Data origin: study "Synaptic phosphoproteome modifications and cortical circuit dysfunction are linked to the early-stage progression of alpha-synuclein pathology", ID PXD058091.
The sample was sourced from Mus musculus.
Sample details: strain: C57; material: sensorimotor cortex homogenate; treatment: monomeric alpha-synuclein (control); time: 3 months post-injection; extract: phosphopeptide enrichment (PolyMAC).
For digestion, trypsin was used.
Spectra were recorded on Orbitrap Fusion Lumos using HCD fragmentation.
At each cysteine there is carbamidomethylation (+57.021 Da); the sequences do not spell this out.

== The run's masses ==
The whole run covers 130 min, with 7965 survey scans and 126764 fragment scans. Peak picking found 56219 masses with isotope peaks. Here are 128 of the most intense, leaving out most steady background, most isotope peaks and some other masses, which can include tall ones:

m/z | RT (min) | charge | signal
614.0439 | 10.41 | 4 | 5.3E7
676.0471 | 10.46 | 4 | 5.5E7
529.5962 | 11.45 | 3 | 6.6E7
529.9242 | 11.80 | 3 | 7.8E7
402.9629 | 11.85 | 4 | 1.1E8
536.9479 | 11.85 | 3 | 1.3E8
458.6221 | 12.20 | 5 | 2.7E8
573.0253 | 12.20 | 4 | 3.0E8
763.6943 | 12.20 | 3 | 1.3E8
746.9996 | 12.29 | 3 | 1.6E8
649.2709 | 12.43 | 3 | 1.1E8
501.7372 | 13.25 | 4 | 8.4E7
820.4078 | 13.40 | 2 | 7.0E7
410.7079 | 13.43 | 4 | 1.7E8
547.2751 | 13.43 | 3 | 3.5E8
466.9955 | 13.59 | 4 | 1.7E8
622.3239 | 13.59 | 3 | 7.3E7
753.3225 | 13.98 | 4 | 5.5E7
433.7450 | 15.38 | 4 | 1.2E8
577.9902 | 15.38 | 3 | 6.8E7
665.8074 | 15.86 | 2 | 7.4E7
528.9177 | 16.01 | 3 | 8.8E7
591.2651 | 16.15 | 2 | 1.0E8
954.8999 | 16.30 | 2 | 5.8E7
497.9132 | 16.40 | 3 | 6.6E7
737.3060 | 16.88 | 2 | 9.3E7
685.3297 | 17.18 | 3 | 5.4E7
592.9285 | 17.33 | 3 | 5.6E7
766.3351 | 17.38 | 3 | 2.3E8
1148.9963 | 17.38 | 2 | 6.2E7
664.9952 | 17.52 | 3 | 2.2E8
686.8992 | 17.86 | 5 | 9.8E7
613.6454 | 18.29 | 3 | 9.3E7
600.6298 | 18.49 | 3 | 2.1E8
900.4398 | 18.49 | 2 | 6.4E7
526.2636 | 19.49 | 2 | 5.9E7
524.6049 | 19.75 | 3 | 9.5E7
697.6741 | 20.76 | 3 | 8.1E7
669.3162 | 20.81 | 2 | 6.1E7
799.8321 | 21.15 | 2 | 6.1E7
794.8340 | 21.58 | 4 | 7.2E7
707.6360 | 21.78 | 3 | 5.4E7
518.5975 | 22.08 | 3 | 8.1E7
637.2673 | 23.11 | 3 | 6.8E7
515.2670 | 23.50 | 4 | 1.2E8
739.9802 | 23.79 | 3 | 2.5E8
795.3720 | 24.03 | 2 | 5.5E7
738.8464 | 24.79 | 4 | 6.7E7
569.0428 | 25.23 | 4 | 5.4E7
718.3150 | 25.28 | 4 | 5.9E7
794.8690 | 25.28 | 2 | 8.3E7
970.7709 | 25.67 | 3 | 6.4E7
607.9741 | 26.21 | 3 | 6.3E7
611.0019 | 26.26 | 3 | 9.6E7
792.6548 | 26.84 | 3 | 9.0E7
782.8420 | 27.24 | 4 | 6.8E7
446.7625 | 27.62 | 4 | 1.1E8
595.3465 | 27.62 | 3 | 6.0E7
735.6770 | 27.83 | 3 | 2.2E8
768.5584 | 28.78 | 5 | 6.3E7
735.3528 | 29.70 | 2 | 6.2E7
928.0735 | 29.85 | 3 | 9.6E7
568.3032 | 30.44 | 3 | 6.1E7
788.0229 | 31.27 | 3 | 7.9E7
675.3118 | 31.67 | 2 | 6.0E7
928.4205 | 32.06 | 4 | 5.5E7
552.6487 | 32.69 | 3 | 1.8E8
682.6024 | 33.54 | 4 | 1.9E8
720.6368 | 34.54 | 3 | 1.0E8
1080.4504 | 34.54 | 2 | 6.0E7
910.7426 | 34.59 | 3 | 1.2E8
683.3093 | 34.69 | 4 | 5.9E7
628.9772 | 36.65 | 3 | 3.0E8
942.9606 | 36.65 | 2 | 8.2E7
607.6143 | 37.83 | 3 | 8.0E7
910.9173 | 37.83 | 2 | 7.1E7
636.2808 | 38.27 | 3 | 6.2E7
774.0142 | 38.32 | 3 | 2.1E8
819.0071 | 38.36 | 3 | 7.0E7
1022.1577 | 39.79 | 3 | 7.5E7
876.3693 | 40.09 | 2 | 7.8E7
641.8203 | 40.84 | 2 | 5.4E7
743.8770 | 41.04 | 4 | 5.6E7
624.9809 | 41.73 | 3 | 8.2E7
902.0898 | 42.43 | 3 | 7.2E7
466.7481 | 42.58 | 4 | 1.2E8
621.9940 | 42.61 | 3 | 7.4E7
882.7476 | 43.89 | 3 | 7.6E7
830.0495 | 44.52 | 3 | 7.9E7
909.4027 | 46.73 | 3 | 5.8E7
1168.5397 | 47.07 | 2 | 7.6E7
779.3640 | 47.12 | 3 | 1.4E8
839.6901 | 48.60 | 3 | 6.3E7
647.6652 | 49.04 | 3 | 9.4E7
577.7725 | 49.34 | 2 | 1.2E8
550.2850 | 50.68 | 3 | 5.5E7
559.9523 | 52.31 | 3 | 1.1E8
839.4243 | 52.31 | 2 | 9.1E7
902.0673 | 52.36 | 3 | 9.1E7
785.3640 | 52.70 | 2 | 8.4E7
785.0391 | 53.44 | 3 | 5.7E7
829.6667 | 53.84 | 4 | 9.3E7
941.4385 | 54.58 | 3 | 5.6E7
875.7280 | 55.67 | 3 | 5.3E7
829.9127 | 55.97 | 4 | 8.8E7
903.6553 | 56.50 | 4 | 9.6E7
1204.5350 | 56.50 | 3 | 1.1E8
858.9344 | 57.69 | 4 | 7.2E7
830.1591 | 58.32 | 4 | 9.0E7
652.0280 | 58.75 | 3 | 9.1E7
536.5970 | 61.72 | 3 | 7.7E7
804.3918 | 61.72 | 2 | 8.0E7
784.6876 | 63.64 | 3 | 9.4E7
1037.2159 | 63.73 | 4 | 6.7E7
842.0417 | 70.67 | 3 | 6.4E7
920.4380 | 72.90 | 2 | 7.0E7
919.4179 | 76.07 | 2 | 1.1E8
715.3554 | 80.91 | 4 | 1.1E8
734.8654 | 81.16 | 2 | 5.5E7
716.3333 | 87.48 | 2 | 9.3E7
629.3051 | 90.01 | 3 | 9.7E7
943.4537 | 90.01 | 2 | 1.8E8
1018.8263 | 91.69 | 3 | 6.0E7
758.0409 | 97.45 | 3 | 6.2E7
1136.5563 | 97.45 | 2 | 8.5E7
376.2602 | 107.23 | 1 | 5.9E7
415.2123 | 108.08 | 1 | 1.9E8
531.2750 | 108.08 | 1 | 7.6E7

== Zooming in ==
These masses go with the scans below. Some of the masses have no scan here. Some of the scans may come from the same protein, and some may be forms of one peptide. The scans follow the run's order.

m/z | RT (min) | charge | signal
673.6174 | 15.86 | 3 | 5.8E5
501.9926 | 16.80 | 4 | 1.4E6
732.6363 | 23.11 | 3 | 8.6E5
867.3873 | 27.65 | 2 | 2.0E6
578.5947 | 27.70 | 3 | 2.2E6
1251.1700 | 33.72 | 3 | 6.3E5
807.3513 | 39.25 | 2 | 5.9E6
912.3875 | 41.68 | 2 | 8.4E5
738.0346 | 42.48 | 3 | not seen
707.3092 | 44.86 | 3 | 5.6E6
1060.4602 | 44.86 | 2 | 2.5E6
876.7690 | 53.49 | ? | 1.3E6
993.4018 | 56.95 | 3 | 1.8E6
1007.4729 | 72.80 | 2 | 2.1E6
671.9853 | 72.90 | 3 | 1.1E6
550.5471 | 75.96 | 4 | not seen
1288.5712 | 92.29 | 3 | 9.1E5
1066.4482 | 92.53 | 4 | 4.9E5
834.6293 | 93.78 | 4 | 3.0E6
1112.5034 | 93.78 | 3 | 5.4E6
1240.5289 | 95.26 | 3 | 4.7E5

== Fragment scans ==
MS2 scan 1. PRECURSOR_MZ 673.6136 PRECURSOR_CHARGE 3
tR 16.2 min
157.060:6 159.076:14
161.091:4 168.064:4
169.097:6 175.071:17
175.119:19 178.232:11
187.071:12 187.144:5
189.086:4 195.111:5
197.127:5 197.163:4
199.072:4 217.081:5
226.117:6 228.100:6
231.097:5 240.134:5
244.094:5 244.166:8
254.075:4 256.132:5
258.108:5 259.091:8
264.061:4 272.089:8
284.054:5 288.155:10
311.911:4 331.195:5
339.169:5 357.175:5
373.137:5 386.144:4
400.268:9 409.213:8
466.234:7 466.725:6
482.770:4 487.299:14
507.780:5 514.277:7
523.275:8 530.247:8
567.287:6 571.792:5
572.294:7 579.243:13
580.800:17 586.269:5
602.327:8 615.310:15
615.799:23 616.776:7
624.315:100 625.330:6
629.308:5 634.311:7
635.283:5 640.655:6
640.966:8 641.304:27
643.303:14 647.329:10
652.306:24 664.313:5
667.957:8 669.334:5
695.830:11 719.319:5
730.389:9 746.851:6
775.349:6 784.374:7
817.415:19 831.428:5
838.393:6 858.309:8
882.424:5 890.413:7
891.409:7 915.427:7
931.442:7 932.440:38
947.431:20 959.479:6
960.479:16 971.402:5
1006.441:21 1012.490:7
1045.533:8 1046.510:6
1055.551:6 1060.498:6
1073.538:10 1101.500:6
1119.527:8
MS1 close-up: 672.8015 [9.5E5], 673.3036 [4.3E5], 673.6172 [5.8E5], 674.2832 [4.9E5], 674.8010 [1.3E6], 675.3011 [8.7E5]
Proposed peptide: S[+79.9663]ASSDTSEELN[+0.9840]SQDSPKR (90%)
Protein: Na(+)/H(+) exchange regulatory cofactor NHE-RF1 (Nherf1, P70441)
Interpreted peaks:
| m/z | ion |
|---|---|
| 175.119 | y1 |
| 228.100 | b3-H3PO4 |
| 400.268 | y3 |
| 409.213 | y7++ |
| 466.725 | y8++ |
| 487.299 | y4 |
| 523.275 | y9++ |
| 602.327 | y5 |
| 643.303 | y11-H2O++ |
| 652.306 | y11++ |
| 695.830 | y12++ |
| 730.389 | y6 |
| 817.415 | y7 |
| 915.427 | y8-NH3 |
| 932.440 | y8 |
| 1045.533 | y9 |

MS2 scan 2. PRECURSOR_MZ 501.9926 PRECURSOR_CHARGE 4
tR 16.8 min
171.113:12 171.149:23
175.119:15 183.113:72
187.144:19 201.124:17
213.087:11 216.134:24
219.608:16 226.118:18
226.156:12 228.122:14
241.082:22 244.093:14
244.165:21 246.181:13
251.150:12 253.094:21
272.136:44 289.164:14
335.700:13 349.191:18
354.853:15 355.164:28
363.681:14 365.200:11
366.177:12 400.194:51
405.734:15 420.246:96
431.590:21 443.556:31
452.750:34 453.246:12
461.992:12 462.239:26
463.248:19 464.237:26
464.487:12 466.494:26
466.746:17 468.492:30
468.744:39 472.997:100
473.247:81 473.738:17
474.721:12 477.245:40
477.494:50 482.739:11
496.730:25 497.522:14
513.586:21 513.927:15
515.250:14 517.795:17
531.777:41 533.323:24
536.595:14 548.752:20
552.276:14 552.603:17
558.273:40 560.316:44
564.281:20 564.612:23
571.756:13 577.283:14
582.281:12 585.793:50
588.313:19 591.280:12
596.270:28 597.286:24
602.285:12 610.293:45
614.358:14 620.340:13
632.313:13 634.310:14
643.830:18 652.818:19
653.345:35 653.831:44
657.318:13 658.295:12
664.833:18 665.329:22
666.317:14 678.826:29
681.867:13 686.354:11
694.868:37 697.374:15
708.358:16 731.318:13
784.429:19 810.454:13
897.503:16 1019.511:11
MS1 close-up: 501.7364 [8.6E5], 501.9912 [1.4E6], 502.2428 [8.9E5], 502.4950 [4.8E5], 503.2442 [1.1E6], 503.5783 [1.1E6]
Proposed peptide: RDQTTS[+79.9663]TTHINHISSVK (65%); RDQTTST[+79.9663]THINHISSVK (15%); RDQT[+79.9663]TSTTHINHISSVK (10%); RDQTT[+79.9663]STTHINHISSVK (5%)
Protein: Protein FAM171B (Fam171b, Q14CH0)
Interpreted peaks, assuming the first:
| m/z | ion |
|---|---|
| 246.181 | y2 |
| 272.136 | b2 |
| 335.700 | y6++ |
| 400.194 | b3 |
| 420.246 | y4 |
| 477.494 | parent-H3PO4++++ |
| 517.795 | y9++ |
| 533.323 | y5 |
| 602.285 | b5 |
| 653.345 | y12-H3PO4++ |
| 784.429 | y7 |
| 897.503 | y8 |

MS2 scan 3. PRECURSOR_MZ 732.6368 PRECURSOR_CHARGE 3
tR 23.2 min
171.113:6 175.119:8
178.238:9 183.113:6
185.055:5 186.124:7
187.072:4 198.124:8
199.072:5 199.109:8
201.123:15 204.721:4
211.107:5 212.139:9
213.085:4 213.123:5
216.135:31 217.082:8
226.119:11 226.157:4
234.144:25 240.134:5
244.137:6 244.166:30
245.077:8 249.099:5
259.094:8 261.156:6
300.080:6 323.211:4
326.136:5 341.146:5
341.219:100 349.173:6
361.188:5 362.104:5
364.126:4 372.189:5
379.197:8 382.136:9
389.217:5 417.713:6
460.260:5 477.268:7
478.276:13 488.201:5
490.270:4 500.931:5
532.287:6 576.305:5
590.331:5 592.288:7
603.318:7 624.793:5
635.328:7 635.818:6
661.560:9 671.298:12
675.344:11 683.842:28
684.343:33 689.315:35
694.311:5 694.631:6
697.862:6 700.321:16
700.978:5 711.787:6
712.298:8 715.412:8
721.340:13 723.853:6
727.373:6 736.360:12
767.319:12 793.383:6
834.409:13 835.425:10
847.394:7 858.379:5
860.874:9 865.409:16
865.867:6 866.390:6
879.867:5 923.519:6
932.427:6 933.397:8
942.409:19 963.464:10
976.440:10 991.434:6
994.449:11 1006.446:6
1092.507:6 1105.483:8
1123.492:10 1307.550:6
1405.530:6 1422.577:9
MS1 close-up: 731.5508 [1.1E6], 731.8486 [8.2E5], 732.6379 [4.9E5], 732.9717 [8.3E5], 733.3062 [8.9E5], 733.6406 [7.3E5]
Proposed peptide: KTSFDENDS[+79.9663]EELEDKDSK (45%); KTS[+79.9663]FDENDSEELEDKDSK (25%); KT[+79.9663]SFDENDSEELEDKDSK (15%)
Protein: Eukaryotic translation initiation factor 5B (Eif5b, Q05D44)
Interpreted peaks, assuming the first:
| m/z | ion |
|---|---|
| 212.139 | b2-H2O |
| 213.123 | b2-NH3 |
| 216.135 | y2-H2O |
| 234.144 | y2 |
| 349.173 | y3 |
| 417.713 | y7++ |
| 477.268 | y4 |
| 592.288 | y5 |
| 721.340 | y6 |
| 834.409 | y7 |
| 963.464 | y8 |
| 1092.507 | y9 |

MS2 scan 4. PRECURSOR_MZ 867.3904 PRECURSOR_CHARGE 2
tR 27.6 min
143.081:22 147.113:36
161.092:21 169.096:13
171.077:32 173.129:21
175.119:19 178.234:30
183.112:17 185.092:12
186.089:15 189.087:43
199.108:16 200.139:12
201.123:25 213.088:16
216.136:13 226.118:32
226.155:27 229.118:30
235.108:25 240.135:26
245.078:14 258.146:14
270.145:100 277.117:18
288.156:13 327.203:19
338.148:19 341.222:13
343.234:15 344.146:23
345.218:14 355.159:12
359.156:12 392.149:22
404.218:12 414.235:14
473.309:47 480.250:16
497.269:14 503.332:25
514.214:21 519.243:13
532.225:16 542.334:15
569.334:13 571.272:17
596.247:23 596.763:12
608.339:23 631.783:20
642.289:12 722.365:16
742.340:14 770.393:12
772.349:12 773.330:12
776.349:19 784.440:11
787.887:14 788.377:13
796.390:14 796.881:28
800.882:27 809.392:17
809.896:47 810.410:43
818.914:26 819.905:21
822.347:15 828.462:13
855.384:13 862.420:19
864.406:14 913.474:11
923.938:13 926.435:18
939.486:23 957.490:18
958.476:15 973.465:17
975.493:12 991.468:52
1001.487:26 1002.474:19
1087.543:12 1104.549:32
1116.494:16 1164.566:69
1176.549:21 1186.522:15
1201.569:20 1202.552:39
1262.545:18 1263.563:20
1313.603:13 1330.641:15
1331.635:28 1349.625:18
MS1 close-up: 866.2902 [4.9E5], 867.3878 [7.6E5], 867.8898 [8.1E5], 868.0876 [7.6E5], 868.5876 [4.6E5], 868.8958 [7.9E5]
Proposed peptide: STVEDFEANTS[+79.9663]PTKK (98%)
Protein: Protein FAM171B (Fam171b, Q14CH0)
Interpreted peaks:
| m/z | ion |
|---|---|
| 147.113 | y1 |
| 161.092 | a2 |
| 171.077 | b2-H2O |
| 189.087 | b2 |
| 270.145 | b3-H2O |
| 288.156 | b3 |
| 327.203 | PTK internal |
| 344.146 | VED internal |
| 392.149 | EDF internal |
| 473.309 | y4 |
| 514.214 | b5-H2O |
| 519.243 | y9-H2O++ |
| 532.225 | b5 |
| 542.334 | y5-H3PO4 |
| 828.462 | y8-H3PO4 |
| 926.435 | y8 |
| 957.490 | y9-H3PO4 |
| 1202.552 | y10 |

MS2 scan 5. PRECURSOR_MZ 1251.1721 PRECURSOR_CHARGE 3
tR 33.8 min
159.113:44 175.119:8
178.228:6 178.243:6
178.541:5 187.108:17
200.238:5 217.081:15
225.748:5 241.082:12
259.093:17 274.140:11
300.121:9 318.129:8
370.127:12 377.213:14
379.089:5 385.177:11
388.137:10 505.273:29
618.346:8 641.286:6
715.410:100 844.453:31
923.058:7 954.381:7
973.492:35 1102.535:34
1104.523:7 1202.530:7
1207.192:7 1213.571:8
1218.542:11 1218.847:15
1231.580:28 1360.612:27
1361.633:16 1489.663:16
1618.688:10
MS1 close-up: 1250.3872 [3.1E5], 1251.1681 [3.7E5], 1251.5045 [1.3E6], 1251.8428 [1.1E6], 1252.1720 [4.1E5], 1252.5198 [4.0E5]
Proposed peptide: SVSETSEDKKDEES[+79.9663]DEEEEEEEEEEPLGATTR (35%); SVSETS[+79.9663]EDKKDEESDEEEEEEEEEEPLGATTR (30%); SVSET[+79.9663]SEDKKDEESDEEEEEEEEEEPLGATTR (15%)
Protein: Biorientation of chromosomes in cell division protein 1-like 1 (Bod1l, E9Q6J5)
Interpreted peaks, assuming the first:
| m/z | ion |
|---|---|
| 159.113 | a2 |
| 175.119 | y1 |
| 187.108 | b2 |
| 217.081 | SE internal |
| 241.082 | EE-H2O internal |
| 259.093 | EE internal |
| 274.140 | b3 |
| 318.129 | SET internal |
| 370.127 | EEE-H2O internal |
| 377.213 | y3 |
| 388.137 | EEE internal |
| 505.273 | y5 |
| 715.410 | y7 |
| 844.453 | y8 |
| 973.492 | y9 |
| 1102.535 | y10 |
| 1213.571 | y11-H2O |
| 1231.580 | y11 |
| 1360.612 | y12 |
| 1489.663 | y13 |

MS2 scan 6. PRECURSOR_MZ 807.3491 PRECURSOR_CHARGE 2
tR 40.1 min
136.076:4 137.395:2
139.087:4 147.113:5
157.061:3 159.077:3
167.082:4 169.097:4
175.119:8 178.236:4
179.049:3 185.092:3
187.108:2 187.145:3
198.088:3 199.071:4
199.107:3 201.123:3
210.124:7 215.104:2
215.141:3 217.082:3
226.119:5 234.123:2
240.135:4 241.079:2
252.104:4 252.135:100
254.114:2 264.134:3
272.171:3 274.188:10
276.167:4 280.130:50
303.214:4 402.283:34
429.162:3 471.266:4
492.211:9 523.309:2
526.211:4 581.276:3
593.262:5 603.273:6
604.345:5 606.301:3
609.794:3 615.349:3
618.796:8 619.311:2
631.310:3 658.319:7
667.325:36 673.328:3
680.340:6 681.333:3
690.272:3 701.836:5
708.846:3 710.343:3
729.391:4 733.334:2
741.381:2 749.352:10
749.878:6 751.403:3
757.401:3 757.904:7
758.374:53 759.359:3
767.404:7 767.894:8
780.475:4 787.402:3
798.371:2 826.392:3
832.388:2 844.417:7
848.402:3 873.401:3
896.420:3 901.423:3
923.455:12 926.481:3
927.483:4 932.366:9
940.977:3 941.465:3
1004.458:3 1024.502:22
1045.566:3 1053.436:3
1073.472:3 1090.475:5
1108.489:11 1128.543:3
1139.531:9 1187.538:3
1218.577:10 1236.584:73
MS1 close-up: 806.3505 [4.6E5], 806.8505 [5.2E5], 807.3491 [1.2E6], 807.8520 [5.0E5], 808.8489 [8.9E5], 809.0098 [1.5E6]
Proposed peptide: [+42.0106]-AS[+79.9663]PPDTDGFSDVRK (99%)
Protein: Insulin receptor substrate 1 (Irs1, P35569)
Interpreted peaks:
| m/z | ion |
|---|---|
| 147.113 | y1 |
| 280.130 | b3-H3PO4 |
| 303.214 | y2 |
| 402.283 | y3 |
| 429.162 | PDTD internal |
| 492.211 | b5-H3PO4 |
| 526.211 | PPDTD internal |
| 593.262 | b6-H3PO4 |
| 604.345 | y5 |
| 609.794 | y11-H2O++ |
| 618.796 | y11++ |
| 658.319 | y12-H2O++ |
| 667.325 | y12++ |
| 701.836 | y13-H3PO4++ |
| 751.403 | y6 |
| 923.455 | y8 |
| 1024.502 | y9 |
| 1139.531 | y10 |
| 1218.577 | y11-H2O |
| 1236.584 | y11 |

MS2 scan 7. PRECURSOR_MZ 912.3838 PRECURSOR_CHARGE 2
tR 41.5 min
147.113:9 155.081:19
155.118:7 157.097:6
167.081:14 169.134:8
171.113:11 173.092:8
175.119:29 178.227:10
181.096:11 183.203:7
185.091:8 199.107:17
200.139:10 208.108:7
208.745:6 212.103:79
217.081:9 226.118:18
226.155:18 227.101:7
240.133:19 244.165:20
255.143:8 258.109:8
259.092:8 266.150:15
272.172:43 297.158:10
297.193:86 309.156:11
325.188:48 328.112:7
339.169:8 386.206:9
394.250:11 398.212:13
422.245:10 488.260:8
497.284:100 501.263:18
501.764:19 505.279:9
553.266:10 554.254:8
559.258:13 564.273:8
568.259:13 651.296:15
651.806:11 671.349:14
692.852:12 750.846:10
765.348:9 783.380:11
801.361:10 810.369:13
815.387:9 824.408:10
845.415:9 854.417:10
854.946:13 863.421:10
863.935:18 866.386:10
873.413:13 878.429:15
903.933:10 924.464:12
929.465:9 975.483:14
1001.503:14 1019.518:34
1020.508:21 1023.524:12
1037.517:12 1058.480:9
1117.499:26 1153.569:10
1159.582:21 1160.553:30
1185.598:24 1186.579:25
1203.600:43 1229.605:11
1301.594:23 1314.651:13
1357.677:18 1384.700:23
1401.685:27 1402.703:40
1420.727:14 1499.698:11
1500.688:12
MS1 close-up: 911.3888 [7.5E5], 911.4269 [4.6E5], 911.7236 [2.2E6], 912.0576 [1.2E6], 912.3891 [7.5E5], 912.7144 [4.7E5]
Proposed peptide: not identified

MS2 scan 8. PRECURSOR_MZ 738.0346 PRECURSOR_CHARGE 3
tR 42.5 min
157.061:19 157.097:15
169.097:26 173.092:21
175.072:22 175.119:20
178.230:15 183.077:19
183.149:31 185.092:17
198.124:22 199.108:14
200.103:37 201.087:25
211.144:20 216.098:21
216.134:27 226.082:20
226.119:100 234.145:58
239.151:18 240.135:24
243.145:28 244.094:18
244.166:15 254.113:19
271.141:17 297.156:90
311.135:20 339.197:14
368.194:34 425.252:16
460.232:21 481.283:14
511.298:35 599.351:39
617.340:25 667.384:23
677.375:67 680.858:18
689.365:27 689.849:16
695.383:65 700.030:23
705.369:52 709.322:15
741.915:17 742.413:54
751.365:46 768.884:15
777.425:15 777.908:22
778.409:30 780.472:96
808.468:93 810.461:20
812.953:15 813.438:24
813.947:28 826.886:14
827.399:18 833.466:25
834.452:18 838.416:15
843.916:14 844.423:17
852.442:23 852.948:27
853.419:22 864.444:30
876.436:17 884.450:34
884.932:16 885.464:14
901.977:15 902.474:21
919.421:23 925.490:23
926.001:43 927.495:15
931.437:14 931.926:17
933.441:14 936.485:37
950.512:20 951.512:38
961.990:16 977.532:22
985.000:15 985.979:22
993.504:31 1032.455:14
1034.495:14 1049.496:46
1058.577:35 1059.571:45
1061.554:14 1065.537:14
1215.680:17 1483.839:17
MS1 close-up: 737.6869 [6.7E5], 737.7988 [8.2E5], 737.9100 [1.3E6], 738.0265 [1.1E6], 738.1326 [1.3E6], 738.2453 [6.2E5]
Proposed peptide: KNS[+79.9663]VSINRPAMSASEVNISK (85%)
Protein: Triacylglycerol hydrolase DDHD2 (Ddhd2, Q80Y98)
Interpreted peaks:
| m/z | ion |
|---|---|
| 216.134 | y2-H2O |
| 226.119 | b2-NH3 |
| 234.145 | y2 |
| 243.145 | b2 |
| 705.369 | parent-H3PO4+++ |
| 709.322 | b6 |
| 826.886 | b15++ |
| 843.916 | y16-NH3++ |
| 844.423 | y16-NH3++ 13C |
| 852.442 | y16++ |
| 852.948 | y16++ 13C |
| 884.450 | b17-H3PO4++ |
| 901.977 | y17++ |
| 902.474 | y17++ 13C |
| 933.441 | b17++ |
| 936.485 | y18-H3PO4++ |
| 993.504 | y19-H3PO4++ |
| 1065.537 | y10 |

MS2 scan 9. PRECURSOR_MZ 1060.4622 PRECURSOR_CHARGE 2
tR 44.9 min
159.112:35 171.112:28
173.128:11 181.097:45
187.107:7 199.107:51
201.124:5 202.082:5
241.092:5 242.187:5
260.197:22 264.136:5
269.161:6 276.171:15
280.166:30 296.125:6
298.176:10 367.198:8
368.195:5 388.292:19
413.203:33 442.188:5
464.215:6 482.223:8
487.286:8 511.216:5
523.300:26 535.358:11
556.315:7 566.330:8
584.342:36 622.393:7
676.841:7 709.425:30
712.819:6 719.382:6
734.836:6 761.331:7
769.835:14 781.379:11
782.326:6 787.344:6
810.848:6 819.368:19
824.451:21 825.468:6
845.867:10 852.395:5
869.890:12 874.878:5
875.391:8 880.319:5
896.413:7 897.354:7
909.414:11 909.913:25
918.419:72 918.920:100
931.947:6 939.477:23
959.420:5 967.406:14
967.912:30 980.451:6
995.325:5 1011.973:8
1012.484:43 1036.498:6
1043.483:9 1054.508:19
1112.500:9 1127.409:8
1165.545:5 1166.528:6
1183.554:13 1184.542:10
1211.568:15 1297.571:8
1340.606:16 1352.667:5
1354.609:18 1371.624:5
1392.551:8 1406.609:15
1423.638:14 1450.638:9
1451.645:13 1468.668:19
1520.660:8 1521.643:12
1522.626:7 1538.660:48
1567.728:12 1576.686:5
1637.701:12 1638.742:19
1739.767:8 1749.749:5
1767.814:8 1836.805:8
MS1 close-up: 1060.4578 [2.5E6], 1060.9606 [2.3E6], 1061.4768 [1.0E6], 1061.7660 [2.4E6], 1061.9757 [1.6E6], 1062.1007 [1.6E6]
Proposed peptide: SVPTVDS[+79.9663]GNEDDDSSFKIK (99%)
Protein: Eukaryotic translation initiation factor 5B (Eif5b, Q05D44)
Interpreted peaks:
| m/z | ion |
|---|---|
| 159.112 | a2 |
| 187.107 | b2 |
| 242.187 | y2-H2O |
| 260.197 | y2 |
| 280.166 | VPT-H2O internal |
| 298.176 | VPT internal |
| 367.198 | b4-H2O |
| 388.292 | y3 |
| 413.203 | PTVD internal |
| 535.358 | y4 |
| 622.393 | y5 |
| 709.425 | y6 |
| 769.835 | y14-H3PO4++ |
| 819.368 | y15-H3PO4++ |
| 824.451 | y7 |
| 869.890 | y16-H3PO4++ |
| 918.419 | y17-H3PO4++ |
| 918.920 | y17-H3PO4++ 13C |
| 939.477 | y8 |
| 967.406 | y17++ |
| 967.912 | y17++ 13C |
| 1036.498 | y9-H2O |
| 1054.508 | y9 |
| 1165.545 | y10-H2O |
| 1166.528 | y10-NH3 |
| 1183.554 | y10 |
| 1354.609 | y12 |
| 1423.638 | y13-H3PO4 |
| 1538.660 | y14-H3PO4 |

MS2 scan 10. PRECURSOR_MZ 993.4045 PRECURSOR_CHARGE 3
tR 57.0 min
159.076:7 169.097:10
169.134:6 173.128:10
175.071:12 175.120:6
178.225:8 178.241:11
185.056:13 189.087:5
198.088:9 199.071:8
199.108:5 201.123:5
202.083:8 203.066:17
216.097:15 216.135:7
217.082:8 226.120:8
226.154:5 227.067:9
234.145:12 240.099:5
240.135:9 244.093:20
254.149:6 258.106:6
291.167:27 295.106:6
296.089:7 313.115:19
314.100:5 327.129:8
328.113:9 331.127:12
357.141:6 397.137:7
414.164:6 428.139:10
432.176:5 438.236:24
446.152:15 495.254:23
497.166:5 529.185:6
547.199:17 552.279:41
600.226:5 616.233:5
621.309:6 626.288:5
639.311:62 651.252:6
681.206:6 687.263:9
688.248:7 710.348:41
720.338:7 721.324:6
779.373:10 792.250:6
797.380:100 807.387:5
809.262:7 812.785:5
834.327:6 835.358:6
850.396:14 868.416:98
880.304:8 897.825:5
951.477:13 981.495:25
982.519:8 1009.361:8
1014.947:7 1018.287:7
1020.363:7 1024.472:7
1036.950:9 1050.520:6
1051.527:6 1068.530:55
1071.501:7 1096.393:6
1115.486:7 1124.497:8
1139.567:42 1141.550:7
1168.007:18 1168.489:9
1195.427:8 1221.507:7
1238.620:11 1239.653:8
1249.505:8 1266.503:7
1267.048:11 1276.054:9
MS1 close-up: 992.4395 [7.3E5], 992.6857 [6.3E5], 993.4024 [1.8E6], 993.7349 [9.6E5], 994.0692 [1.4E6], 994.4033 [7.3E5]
Proposed peptide: DSQDTSAEQS[+79.9663]DHDDEVASLASASGGFGSK (70%); DSQDTS[+79.9663]AEQSDHDDEVASLASASGGFGSK (25%)
Protein: Enhancer of mRNA-decapping protein 4 (Edc4, Q3UJB9)
Interpreted peaks, assuming the first:
| m/z | ion |
|---|---|
| 159.076 | SA internal |
| 173.128 | SL-CO internal |
| 175.071 | a2 |
| 185.056 | b2-H2O |
| 189.087 | TS internal |
| 198.088 | SQ-H2O internal |
| 199.071 | DT-H2O internal |
| 201.123 | SL internal |
| 202.083 | SGG internal |
| 203.066 | b2 |
| 216.097 | SQ internal |
| 216.135 | y2-H2O |
| 217.082 | DT internal |
| 234.145 | y2 |
| 240.099 | EQ-H2O internal |
| 244.093 | QD internal |
| 258.106 | EQ internal |
| 291.167 | y3 |
| 313.115 | b3-H2O |
| 314.100 | b3-NH3 |
| 331.127 | b3 |
| 428.139 | b4-H2O |
| 432.176 | SQDT internal |
| 438.236 | y4 |
| 446.152 | b4 |
| 495.254 | y5 |
| 497.166 | HDDE internal |
| 529.185 | b5-H2O |
| 547.199 | b5 |
| 552.279 | y6 |
| 639.311 | y7 |
| 687.263 | b7-H2O |
| 688.248 | b7-NH3 |
| 710.348 | y8 |
| 779.373 | y9-H2O |
| 797.380 | y9 |
| 850.396 | y10-H2O |
| 868.416 | y10 |
| 981.495 | y11 |
| 1050.520 | y12-H2O |
| 1051.527 | y12-H2O 13C |
| 1068.530 | y12 |
| 1139.567 | y13 |

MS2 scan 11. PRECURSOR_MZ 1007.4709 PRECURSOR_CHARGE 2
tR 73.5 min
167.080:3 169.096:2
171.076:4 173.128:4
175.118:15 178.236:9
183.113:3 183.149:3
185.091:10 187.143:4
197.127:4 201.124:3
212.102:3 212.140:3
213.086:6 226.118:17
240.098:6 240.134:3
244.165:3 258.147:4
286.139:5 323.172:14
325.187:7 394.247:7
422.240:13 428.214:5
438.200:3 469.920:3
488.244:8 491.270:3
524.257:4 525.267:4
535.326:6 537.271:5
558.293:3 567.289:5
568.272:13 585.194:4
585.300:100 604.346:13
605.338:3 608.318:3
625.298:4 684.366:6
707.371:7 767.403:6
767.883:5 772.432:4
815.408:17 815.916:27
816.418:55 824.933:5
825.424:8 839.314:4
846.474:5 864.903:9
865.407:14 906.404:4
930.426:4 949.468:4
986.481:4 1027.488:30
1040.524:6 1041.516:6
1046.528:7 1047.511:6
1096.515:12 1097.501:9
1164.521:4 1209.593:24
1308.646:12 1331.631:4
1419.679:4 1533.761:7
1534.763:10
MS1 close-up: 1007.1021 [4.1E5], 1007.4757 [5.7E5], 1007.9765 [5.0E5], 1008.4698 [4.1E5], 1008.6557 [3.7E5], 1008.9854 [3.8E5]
Proposed peptide: GIDPPQVLS[+79.9663]PDMVPPSER (99%)
Protein: Epidermal growth factor receptor substrate 15-like 1 (Eps15l1, Q60902)
Interpreted peaks:
| m/z | ion |
|---|---|
| 167.080 | PS-H2O internal |
| 175.118 | y1 |
| 185.091 | PS internal |
| 197.127 | VP internal |
| 213.086 | DP internal |
| 226.118 | PQ internal |
| 258.147 | a3 |
| 286.139 | b3 |
| 323.172 | PPQ internal |
| 325.187 | PQV internal |
| 422.240 | PPQV internal |
| 438.200 | DPPQ internal |
| 488.244 | y4 |
| 535.326 | PPQVL internal |
| 567.289 | y5-H2O |
| 568.272 | y5-NH3 |
| 585.300 | y5 |
| 684.366 | y6 |
| 707.371 | b7 |
| 815.408 | y7 |
| 815.916 | y15-H3PO4++ |
| 864.903 | y15++ |
| 865.407 | y15++ 13C |
| 930.426 | y8 |
| 1027.488 | y9 |
| 1096.515 | y10-H3PO4 |
| 1209.593 | y11-H3PO4 |
| 1533.761 | y14-H3PO4 |
| 1534.763 | y14-H3PO4 13C |

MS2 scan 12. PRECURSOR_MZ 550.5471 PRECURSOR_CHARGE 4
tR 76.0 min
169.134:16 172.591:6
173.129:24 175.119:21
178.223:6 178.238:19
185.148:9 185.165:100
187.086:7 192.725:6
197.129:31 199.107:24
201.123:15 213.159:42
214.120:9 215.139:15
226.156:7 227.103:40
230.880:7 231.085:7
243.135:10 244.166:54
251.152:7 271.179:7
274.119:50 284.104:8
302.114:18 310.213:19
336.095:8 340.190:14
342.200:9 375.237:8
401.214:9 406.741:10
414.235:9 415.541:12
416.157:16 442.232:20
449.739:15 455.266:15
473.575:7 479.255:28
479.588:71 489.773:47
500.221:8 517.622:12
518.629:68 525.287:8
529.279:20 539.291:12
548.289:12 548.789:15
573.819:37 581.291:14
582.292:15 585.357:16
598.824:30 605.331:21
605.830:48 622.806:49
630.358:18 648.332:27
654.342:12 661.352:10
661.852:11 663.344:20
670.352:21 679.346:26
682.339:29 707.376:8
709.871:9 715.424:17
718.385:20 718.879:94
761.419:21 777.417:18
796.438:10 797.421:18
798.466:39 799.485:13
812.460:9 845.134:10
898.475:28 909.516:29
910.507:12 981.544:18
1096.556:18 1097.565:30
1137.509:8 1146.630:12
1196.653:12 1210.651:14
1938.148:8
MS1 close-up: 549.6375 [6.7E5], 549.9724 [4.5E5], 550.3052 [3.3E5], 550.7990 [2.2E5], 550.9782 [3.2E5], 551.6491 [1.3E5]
Proposed peptide: TVFAGAVPVLPAS[+79.9663]PPPKDSLR (99%)
Protein: Epidermal growth factor receptor substrate 15-like 1 (Eps15l1, Q60902)
Interpreted peaks:
| m/z | ion |
|---|---|
| 173.129 | a2 |
| 175.119 | y1 |
| 201.123 | b2 |
| 271.179 | y2-NH3 |
| 310.213 | PVL internal |
| 336.095 | PAS[+79.9663] internal |
| 375.237 | y3 |
| 401.214 | b4-H2O |
| 406.741 | y7++ |
| 415.541 | y11+++ |
| 455.266 | y8++ |
| 489.773 | y9-H3PO4++ |
| 525.287 | y10-H3PO4++ |
| 529.279 | b6-H2O |
| 573.819 | y11-H3PO4++ |
| 622.806 | y11++ |
| 630.358 | y12-H3PO4++ |
| 670.352 | y12-H2O++ |
| 679.346 | y12++ |
| 715.424 | y6 |
| 777.417 | y14++ |
| 812.460 | y7 |
| 909.516 | y8 |
| 1146.630 | y11-H3PO4 |
Probably mixed in: LVLEVAQHLGESTVR [z=3] - b2 213.159, y6 648.332, y7 761.419, y8 898.475, y10 1097.565

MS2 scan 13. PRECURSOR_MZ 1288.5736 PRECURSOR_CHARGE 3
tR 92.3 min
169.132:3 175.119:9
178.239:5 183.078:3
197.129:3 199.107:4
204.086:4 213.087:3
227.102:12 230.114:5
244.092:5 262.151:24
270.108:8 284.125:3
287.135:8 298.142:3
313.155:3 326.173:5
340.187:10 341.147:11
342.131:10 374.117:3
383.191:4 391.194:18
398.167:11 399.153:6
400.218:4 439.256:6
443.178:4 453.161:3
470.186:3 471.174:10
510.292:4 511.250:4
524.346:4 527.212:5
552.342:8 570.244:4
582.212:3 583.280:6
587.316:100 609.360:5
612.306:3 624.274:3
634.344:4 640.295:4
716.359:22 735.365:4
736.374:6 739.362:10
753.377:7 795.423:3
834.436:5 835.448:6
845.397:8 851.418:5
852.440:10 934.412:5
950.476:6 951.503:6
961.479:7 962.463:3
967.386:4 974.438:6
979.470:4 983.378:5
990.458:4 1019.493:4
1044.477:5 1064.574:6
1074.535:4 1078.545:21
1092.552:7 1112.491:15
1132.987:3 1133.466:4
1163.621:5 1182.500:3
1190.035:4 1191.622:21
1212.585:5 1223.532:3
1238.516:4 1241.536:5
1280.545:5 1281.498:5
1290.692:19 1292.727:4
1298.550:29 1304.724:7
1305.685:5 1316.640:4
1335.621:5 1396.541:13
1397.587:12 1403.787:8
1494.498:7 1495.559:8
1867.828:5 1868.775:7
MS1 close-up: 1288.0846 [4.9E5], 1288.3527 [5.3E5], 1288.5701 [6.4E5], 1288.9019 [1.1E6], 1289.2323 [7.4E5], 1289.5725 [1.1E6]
Proposed peptide: VPELLGPEDQLVLGPDQPEDEVGES[+79.9663]S[+79.9663]EEEPVESR (90%)
Protein: Caveolae-associated protein 3 (Cavin3, Q91VJ2)
Interpreted peaks:
| m/z | ion |
|---|---|
| 169.132 | a2 |
| 175.119 | y1 |
| 197.129 | b2 |
| 199.107 | PE-CO internal |
| 213.087 | PD internal |
| 227.102 | PE internal |
| 244.092 | DQ internal |
| 262.151 | y2 |
| 270.108 | GPD internal |
| 284.125 | GPE internal |
| 326.173 | b3 |
| 340.187 | PEL internal |
| 341.147 | PDQ internal |
| 342.131 | PED internal |
| 374.117 | EDE internal |
| 383.191 | LGPD internal |
| 391.194 | y3 |
| 398.167 | GPDQ internal |
| 399.153 | GPED internal |
| 439.256 | b4 |
| 470.186 | PEDQ internal |
| 471.174 | PEDE internal |
| 510.292 | PELLG internal |
| 524.346 | a5 |
| 552.342 | b5 |
| 570.244 | PEDEV internal |
| 587.316 | y5 |
| 609.360 | b6 |
| 716.359 | y6 |
| 835.448 | b8 |
| 845.397 | y7 |
| 950.476 | b9 |
| 974.438 | y8 |
| 983.378 | y17-H3PO4++ |
| 1078.545 | b10 |
| 1191.622 | b11 |
| 1238.516 | y22-H3PO4++ |
| 1290.692 | b12 |
| 1396.541 | y12-H3PO4 |
| 1403.787 | b13 |
| 1494.498 | y12 |

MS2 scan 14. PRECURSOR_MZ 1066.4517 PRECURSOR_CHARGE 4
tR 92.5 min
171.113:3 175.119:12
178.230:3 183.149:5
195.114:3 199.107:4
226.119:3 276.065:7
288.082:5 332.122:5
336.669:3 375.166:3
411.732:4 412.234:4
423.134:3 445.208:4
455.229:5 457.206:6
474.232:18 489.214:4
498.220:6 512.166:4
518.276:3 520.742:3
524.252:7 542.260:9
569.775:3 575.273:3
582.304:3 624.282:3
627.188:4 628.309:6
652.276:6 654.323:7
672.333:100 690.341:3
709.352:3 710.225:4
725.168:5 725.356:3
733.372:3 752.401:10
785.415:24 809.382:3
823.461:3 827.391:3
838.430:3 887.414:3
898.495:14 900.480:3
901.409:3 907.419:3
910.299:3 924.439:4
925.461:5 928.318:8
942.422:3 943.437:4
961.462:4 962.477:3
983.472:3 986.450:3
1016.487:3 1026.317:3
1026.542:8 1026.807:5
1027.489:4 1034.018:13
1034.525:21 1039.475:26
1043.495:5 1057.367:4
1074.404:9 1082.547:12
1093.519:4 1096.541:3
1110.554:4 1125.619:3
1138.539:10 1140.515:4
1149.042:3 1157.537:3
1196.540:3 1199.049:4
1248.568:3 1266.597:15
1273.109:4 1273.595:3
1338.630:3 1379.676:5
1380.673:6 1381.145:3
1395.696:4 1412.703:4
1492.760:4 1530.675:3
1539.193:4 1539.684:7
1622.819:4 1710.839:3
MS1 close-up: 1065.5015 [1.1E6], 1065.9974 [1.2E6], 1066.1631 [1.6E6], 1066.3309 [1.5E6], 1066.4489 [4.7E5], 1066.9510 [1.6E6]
Proposed peptide: DCFPYNNYPDS[+79.9663]DDDTEAPPPYSPIGDDVQLLPTPSDR (50%); DCFPYNNYPDSDDDT[+79.9663]EAPPPYSPIGDDVQLLPTPSDR (35%)
Protein: Rho GTPase-activating protein 5 (Arhgap5, P97393)
Interpreted peaks, assuming the first:
| m/z | ion |
|---|---|
| 171.113 | IG internal |
| 175.119 | y1 |
| 195.114 | PP internal |
| 199.107 | PT internal |
| 276.065 | b2 |
| 288.082 | GDD internal |
| 336.669 | y6++ |
| 375.166 | PYN internal |
| 423.134 | b3 |
| 445.208 | PPYS internal |
| 455.229 | PPPY internal |
| 457.206 | y4-NH3 |
| 474.232 | y4 |
| 498.220 | PIGDD internal |
| 542.260 | PPPYS internal |
| 575.273 | y5 |
| 654.323 | y6-H2O |
| 672.333 | y6 |
| 725.168 | PDS[+79.9663]DDD internal |
| 785.415 | y7 |
| 898.495 | y8 |
| 1026.542 | y9 |
| 1034.018 | y19++ |
| 1034.525 | y19++ 13C |
| 1057.367 | b8-NH3 |
| 1074.404 | b8 |
| 1082.547 | y20++ |
| 1125.619 | y10 |
| 1338.630 | y12-NH3 |
| 1395.696 | y13-NH3 |
| 1412.703 | y13 |
| 1622.819 | y15 |

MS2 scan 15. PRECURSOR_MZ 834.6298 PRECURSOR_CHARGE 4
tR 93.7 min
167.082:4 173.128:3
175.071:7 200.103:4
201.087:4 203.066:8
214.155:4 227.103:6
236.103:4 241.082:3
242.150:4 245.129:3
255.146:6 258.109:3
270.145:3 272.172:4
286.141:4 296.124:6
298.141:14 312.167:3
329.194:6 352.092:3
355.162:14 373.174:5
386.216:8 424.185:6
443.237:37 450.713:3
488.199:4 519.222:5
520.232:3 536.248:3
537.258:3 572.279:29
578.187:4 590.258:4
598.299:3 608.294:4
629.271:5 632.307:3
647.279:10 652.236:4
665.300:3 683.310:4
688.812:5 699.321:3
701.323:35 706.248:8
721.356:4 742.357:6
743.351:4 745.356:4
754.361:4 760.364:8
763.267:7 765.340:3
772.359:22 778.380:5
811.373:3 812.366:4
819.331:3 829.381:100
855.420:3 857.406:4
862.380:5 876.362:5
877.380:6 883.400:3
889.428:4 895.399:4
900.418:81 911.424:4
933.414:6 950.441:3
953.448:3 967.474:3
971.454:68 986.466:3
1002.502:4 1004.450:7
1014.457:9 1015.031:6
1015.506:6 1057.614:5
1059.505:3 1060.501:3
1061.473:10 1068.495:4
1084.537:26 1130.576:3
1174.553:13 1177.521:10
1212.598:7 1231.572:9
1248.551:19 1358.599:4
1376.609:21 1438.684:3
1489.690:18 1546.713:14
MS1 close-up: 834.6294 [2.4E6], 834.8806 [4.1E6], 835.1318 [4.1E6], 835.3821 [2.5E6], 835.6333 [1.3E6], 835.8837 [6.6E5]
Proposed peptide: DSLGDFIEHYAQLGPSS[+79.9663]PEQLAAGAEEGGGPR (95%)
Protein: Transcriptional regulator protein Pur-beta (Purb, O35295)
Interpreted peaks:
| m/z | ion |
|---|---|
| 175.071 | a2 |
| 200.103 | AQ internal |
| 201.087 | AE internal |
| 203.066 | b2 |
| 214.155 | QL-CO internal |
| 227.103 | PE internal |
| 242.150 | QL internal |
| 255.146 | y2-NH3 |
| 258.109 | EQ internal |
| 272.172 | y2 |
| 286.141 | LGD internal |
| 298.141 | b3-H2O |
| 312.167 | y3-NH3 |
| 329.194 | y3 |
| 352.092 | PSS[+79.9663] internal |
| 355.162 | b4-H2O |
| 373.174 | b4 |
| 386.216 | y4 |
| 443.237 | y5 |
| 450.713 | y10++ |
| 488.199 | b5 |
| 572.279 | y6 |
| 578.187 | PSS[+79.9663]PE internal |
| 683.310 | y7-H2O |
| 688.812 | b12++ |
| 701.323 | y7 |
| 706.248 | PSS[+79.9663]PEQ internal |
| 745.356 | b13++ |
| 772.359 | y8 |
| 811.373 | y9-H2O |
| 829.381 | y9 |
| 883.400 | y10-NH3 |
| 895.399 | y18++ |
| 900.418 | y10 |
| 953.448 | y11-H2O |
| 971.454 | y11 |
| 986.466 | a9 |
| 1014.457 | b9 |
| 1084.537 | y12 |
| 1177.521 | b10 |
| 1212.598 | y13 |
| 1248.551 | b11 |
| 1358.599 | b12-H2O |
| 1376.609 | b12 |
| 1438.684 | y15 |
| 1489.690 | b13 |
| 1546.713 | b14 |

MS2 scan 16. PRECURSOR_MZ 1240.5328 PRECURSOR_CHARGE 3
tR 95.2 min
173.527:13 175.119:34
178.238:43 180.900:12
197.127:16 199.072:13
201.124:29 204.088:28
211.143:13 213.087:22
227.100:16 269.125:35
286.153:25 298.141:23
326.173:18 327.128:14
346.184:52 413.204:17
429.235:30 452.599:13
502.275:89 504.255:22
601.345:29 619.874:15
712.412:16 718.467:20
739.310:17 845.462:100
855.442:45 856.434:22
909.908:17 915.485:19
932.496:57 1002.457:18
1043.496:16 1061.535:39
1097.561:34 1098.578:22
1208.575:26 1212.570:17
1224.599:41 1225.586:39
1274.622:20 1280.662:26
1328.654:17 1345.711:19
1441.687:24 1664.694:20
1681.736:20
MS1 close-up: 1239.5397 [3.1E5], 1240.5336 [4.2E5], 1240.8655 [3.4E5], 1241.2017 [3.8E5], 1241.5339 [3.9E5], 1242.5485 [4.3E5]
Proposed peptide: ERPPFIDLETFNAGS[+79.9663]DAGS[+79.9663]DSEYESPFVGVGNR (20%); ERPPFIDLETFNAGS[+79.9663]DAGSDS[+79.9663]EYESPFVGVGNR (20%); ERPPFIDLET[+79.9663]FNAGSDAGS[+79.9663]DSEYESPFVGVGNR (15%); ERPPFIDLET[+79.9663]FNAGSDAGSDS[+79.9663]EYESPFVGVGNR (15%)
Protein: Zinc transporter ZIP3 (Slc39a3, Q99K24), if the peptide is right
Interpreted peaks, assuming the first:
| m/z | ion |
|---|---|
| 175.119 | y1 |
| 269.125 | b2-NH3 |
| 286.153 | b2 |
| 346.184 | y3 |
| 502.275 | y5 |
| 601.345 | y6 |
| 845.462 | y8 |
| 855.442 | b7 |
| 915.485 | y9-NH3 |
| 932.496 | y9 |
| 1061.535 | y10 |
| 1097.561 | b9 |
| 1224.599 | y11 |
| 1328.654 | b11-NH3 |
| 1441.687 | b12-H2O |
| 1681.736 | y16-H3PO4 |

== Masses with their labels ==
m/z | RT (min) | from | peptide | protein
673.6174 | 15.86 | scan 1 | S[+79.9663]ASSDTSEELN[+0.9840]SQDSPKR | Nherf1
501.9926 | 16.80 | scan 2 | RDQTTS[+79.9663]TTHINHISSVK (site uncertain) | Fam171b
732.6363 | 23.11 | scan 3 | KTSFDENDS[+79.9663]EELEDKDSK (site uncertain) | Eif5b
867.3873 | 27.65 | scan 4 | STVEDFEANTS[+79.9663]PTKK | Fam171b
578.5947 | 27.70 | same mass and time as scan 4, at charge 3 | STVEDFEANTS[+79.9663]PTKK | Fam171b
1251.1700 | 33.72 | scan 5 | SVSETSEDKKDEES[+79.9663]DEEEEEEEEEEPLGATTR (site uncertain) | Bod1l
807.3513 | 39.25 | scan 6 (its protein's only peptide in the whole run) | [+42.0106]-AS[+79.9663]PPDTDGFSDVRK | Irs1 (rests on one peptide)
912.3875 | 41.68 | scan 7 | unknown | -
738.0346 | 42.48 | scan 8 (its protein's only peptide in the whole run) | KNS[+79.9663]VSINRPAMSASEVNISK | Ddhd2 (rests on one peptide)
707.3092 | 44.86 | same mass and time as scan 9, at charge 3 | SVPTVDS[+79.9663]GNEDDDSSFKIK | Eif5b
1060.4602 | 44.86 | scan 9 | SVPTVDS[+79.9663]GNEDDDSSFKIK | Eif5b
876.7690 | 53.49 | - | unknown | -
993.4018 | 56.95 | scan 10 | DSQDTSAEQS[+79.9663]DHDDEVASLASASGGFGSK (site uncertain) | Edc4
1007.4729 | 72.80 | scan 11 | GIDPPQVLS[+79.9663]PDMVPPSER | Eps15l1
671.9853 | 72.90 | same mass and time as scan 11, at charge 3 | GIDPPQVLS[+79.9663]PDMVPPSER | Eps15l1
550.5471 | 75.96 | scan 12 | TVFAGAVPVLPAS[+79.9663]PPPKDSLR | Eps15l1
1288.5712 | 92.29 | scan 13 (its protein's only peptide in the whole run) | VPELLGPEDQLVLGPDQPEDEVGES[+79.9663]S[+79.9663]EEEPVESR | Cavin3 (rests on one peptide)
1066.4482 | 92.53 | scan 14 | DCFPYNNYPDS[+79.9663]DDDTEAPPPYSPIGDDVQLLPTPSDR (site uncertain) | Arhgap5
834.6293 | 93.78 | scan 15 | DSLGDFIEHYAQLGPSS[+79.9663]PEQLAAGAEEGGGPR | Purb
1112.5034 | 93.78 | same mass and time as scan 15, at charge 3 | DSLGDFIEHYAQLGPSS[+79.9663]PEQLAAGAEEGGGPR | Purb
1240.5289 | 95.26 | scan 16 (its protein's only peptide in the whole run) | ERPPFIDLETFNAGS[+79.9663]DAGS[+79.9663]DSEYESPFVGVGNR (only a guess) | Slc39a3, if the peptide is right (rests on one peptide)

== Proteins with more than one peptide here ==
- Scans 2 and 4: 2 peptides of Protein FAM171B (Fam171b, Q14CH0). These scans cover residues 400-416 and 782-796 of its 825 residues.
- Scans 3 and 9: 2 peptides of Eukaryotic translation initiation factor 5B (Eif5b, Q05D44). These scans cover residues 106-123 and 209-227 of its 1216 residues.
- Scans 11 and 12: 2 peptides of Epidermal growth factor receptor substrate 15-like 1 (Eps15l1, Q60902). These scans cover residues 217-237 and 345-362 of its 907 residues.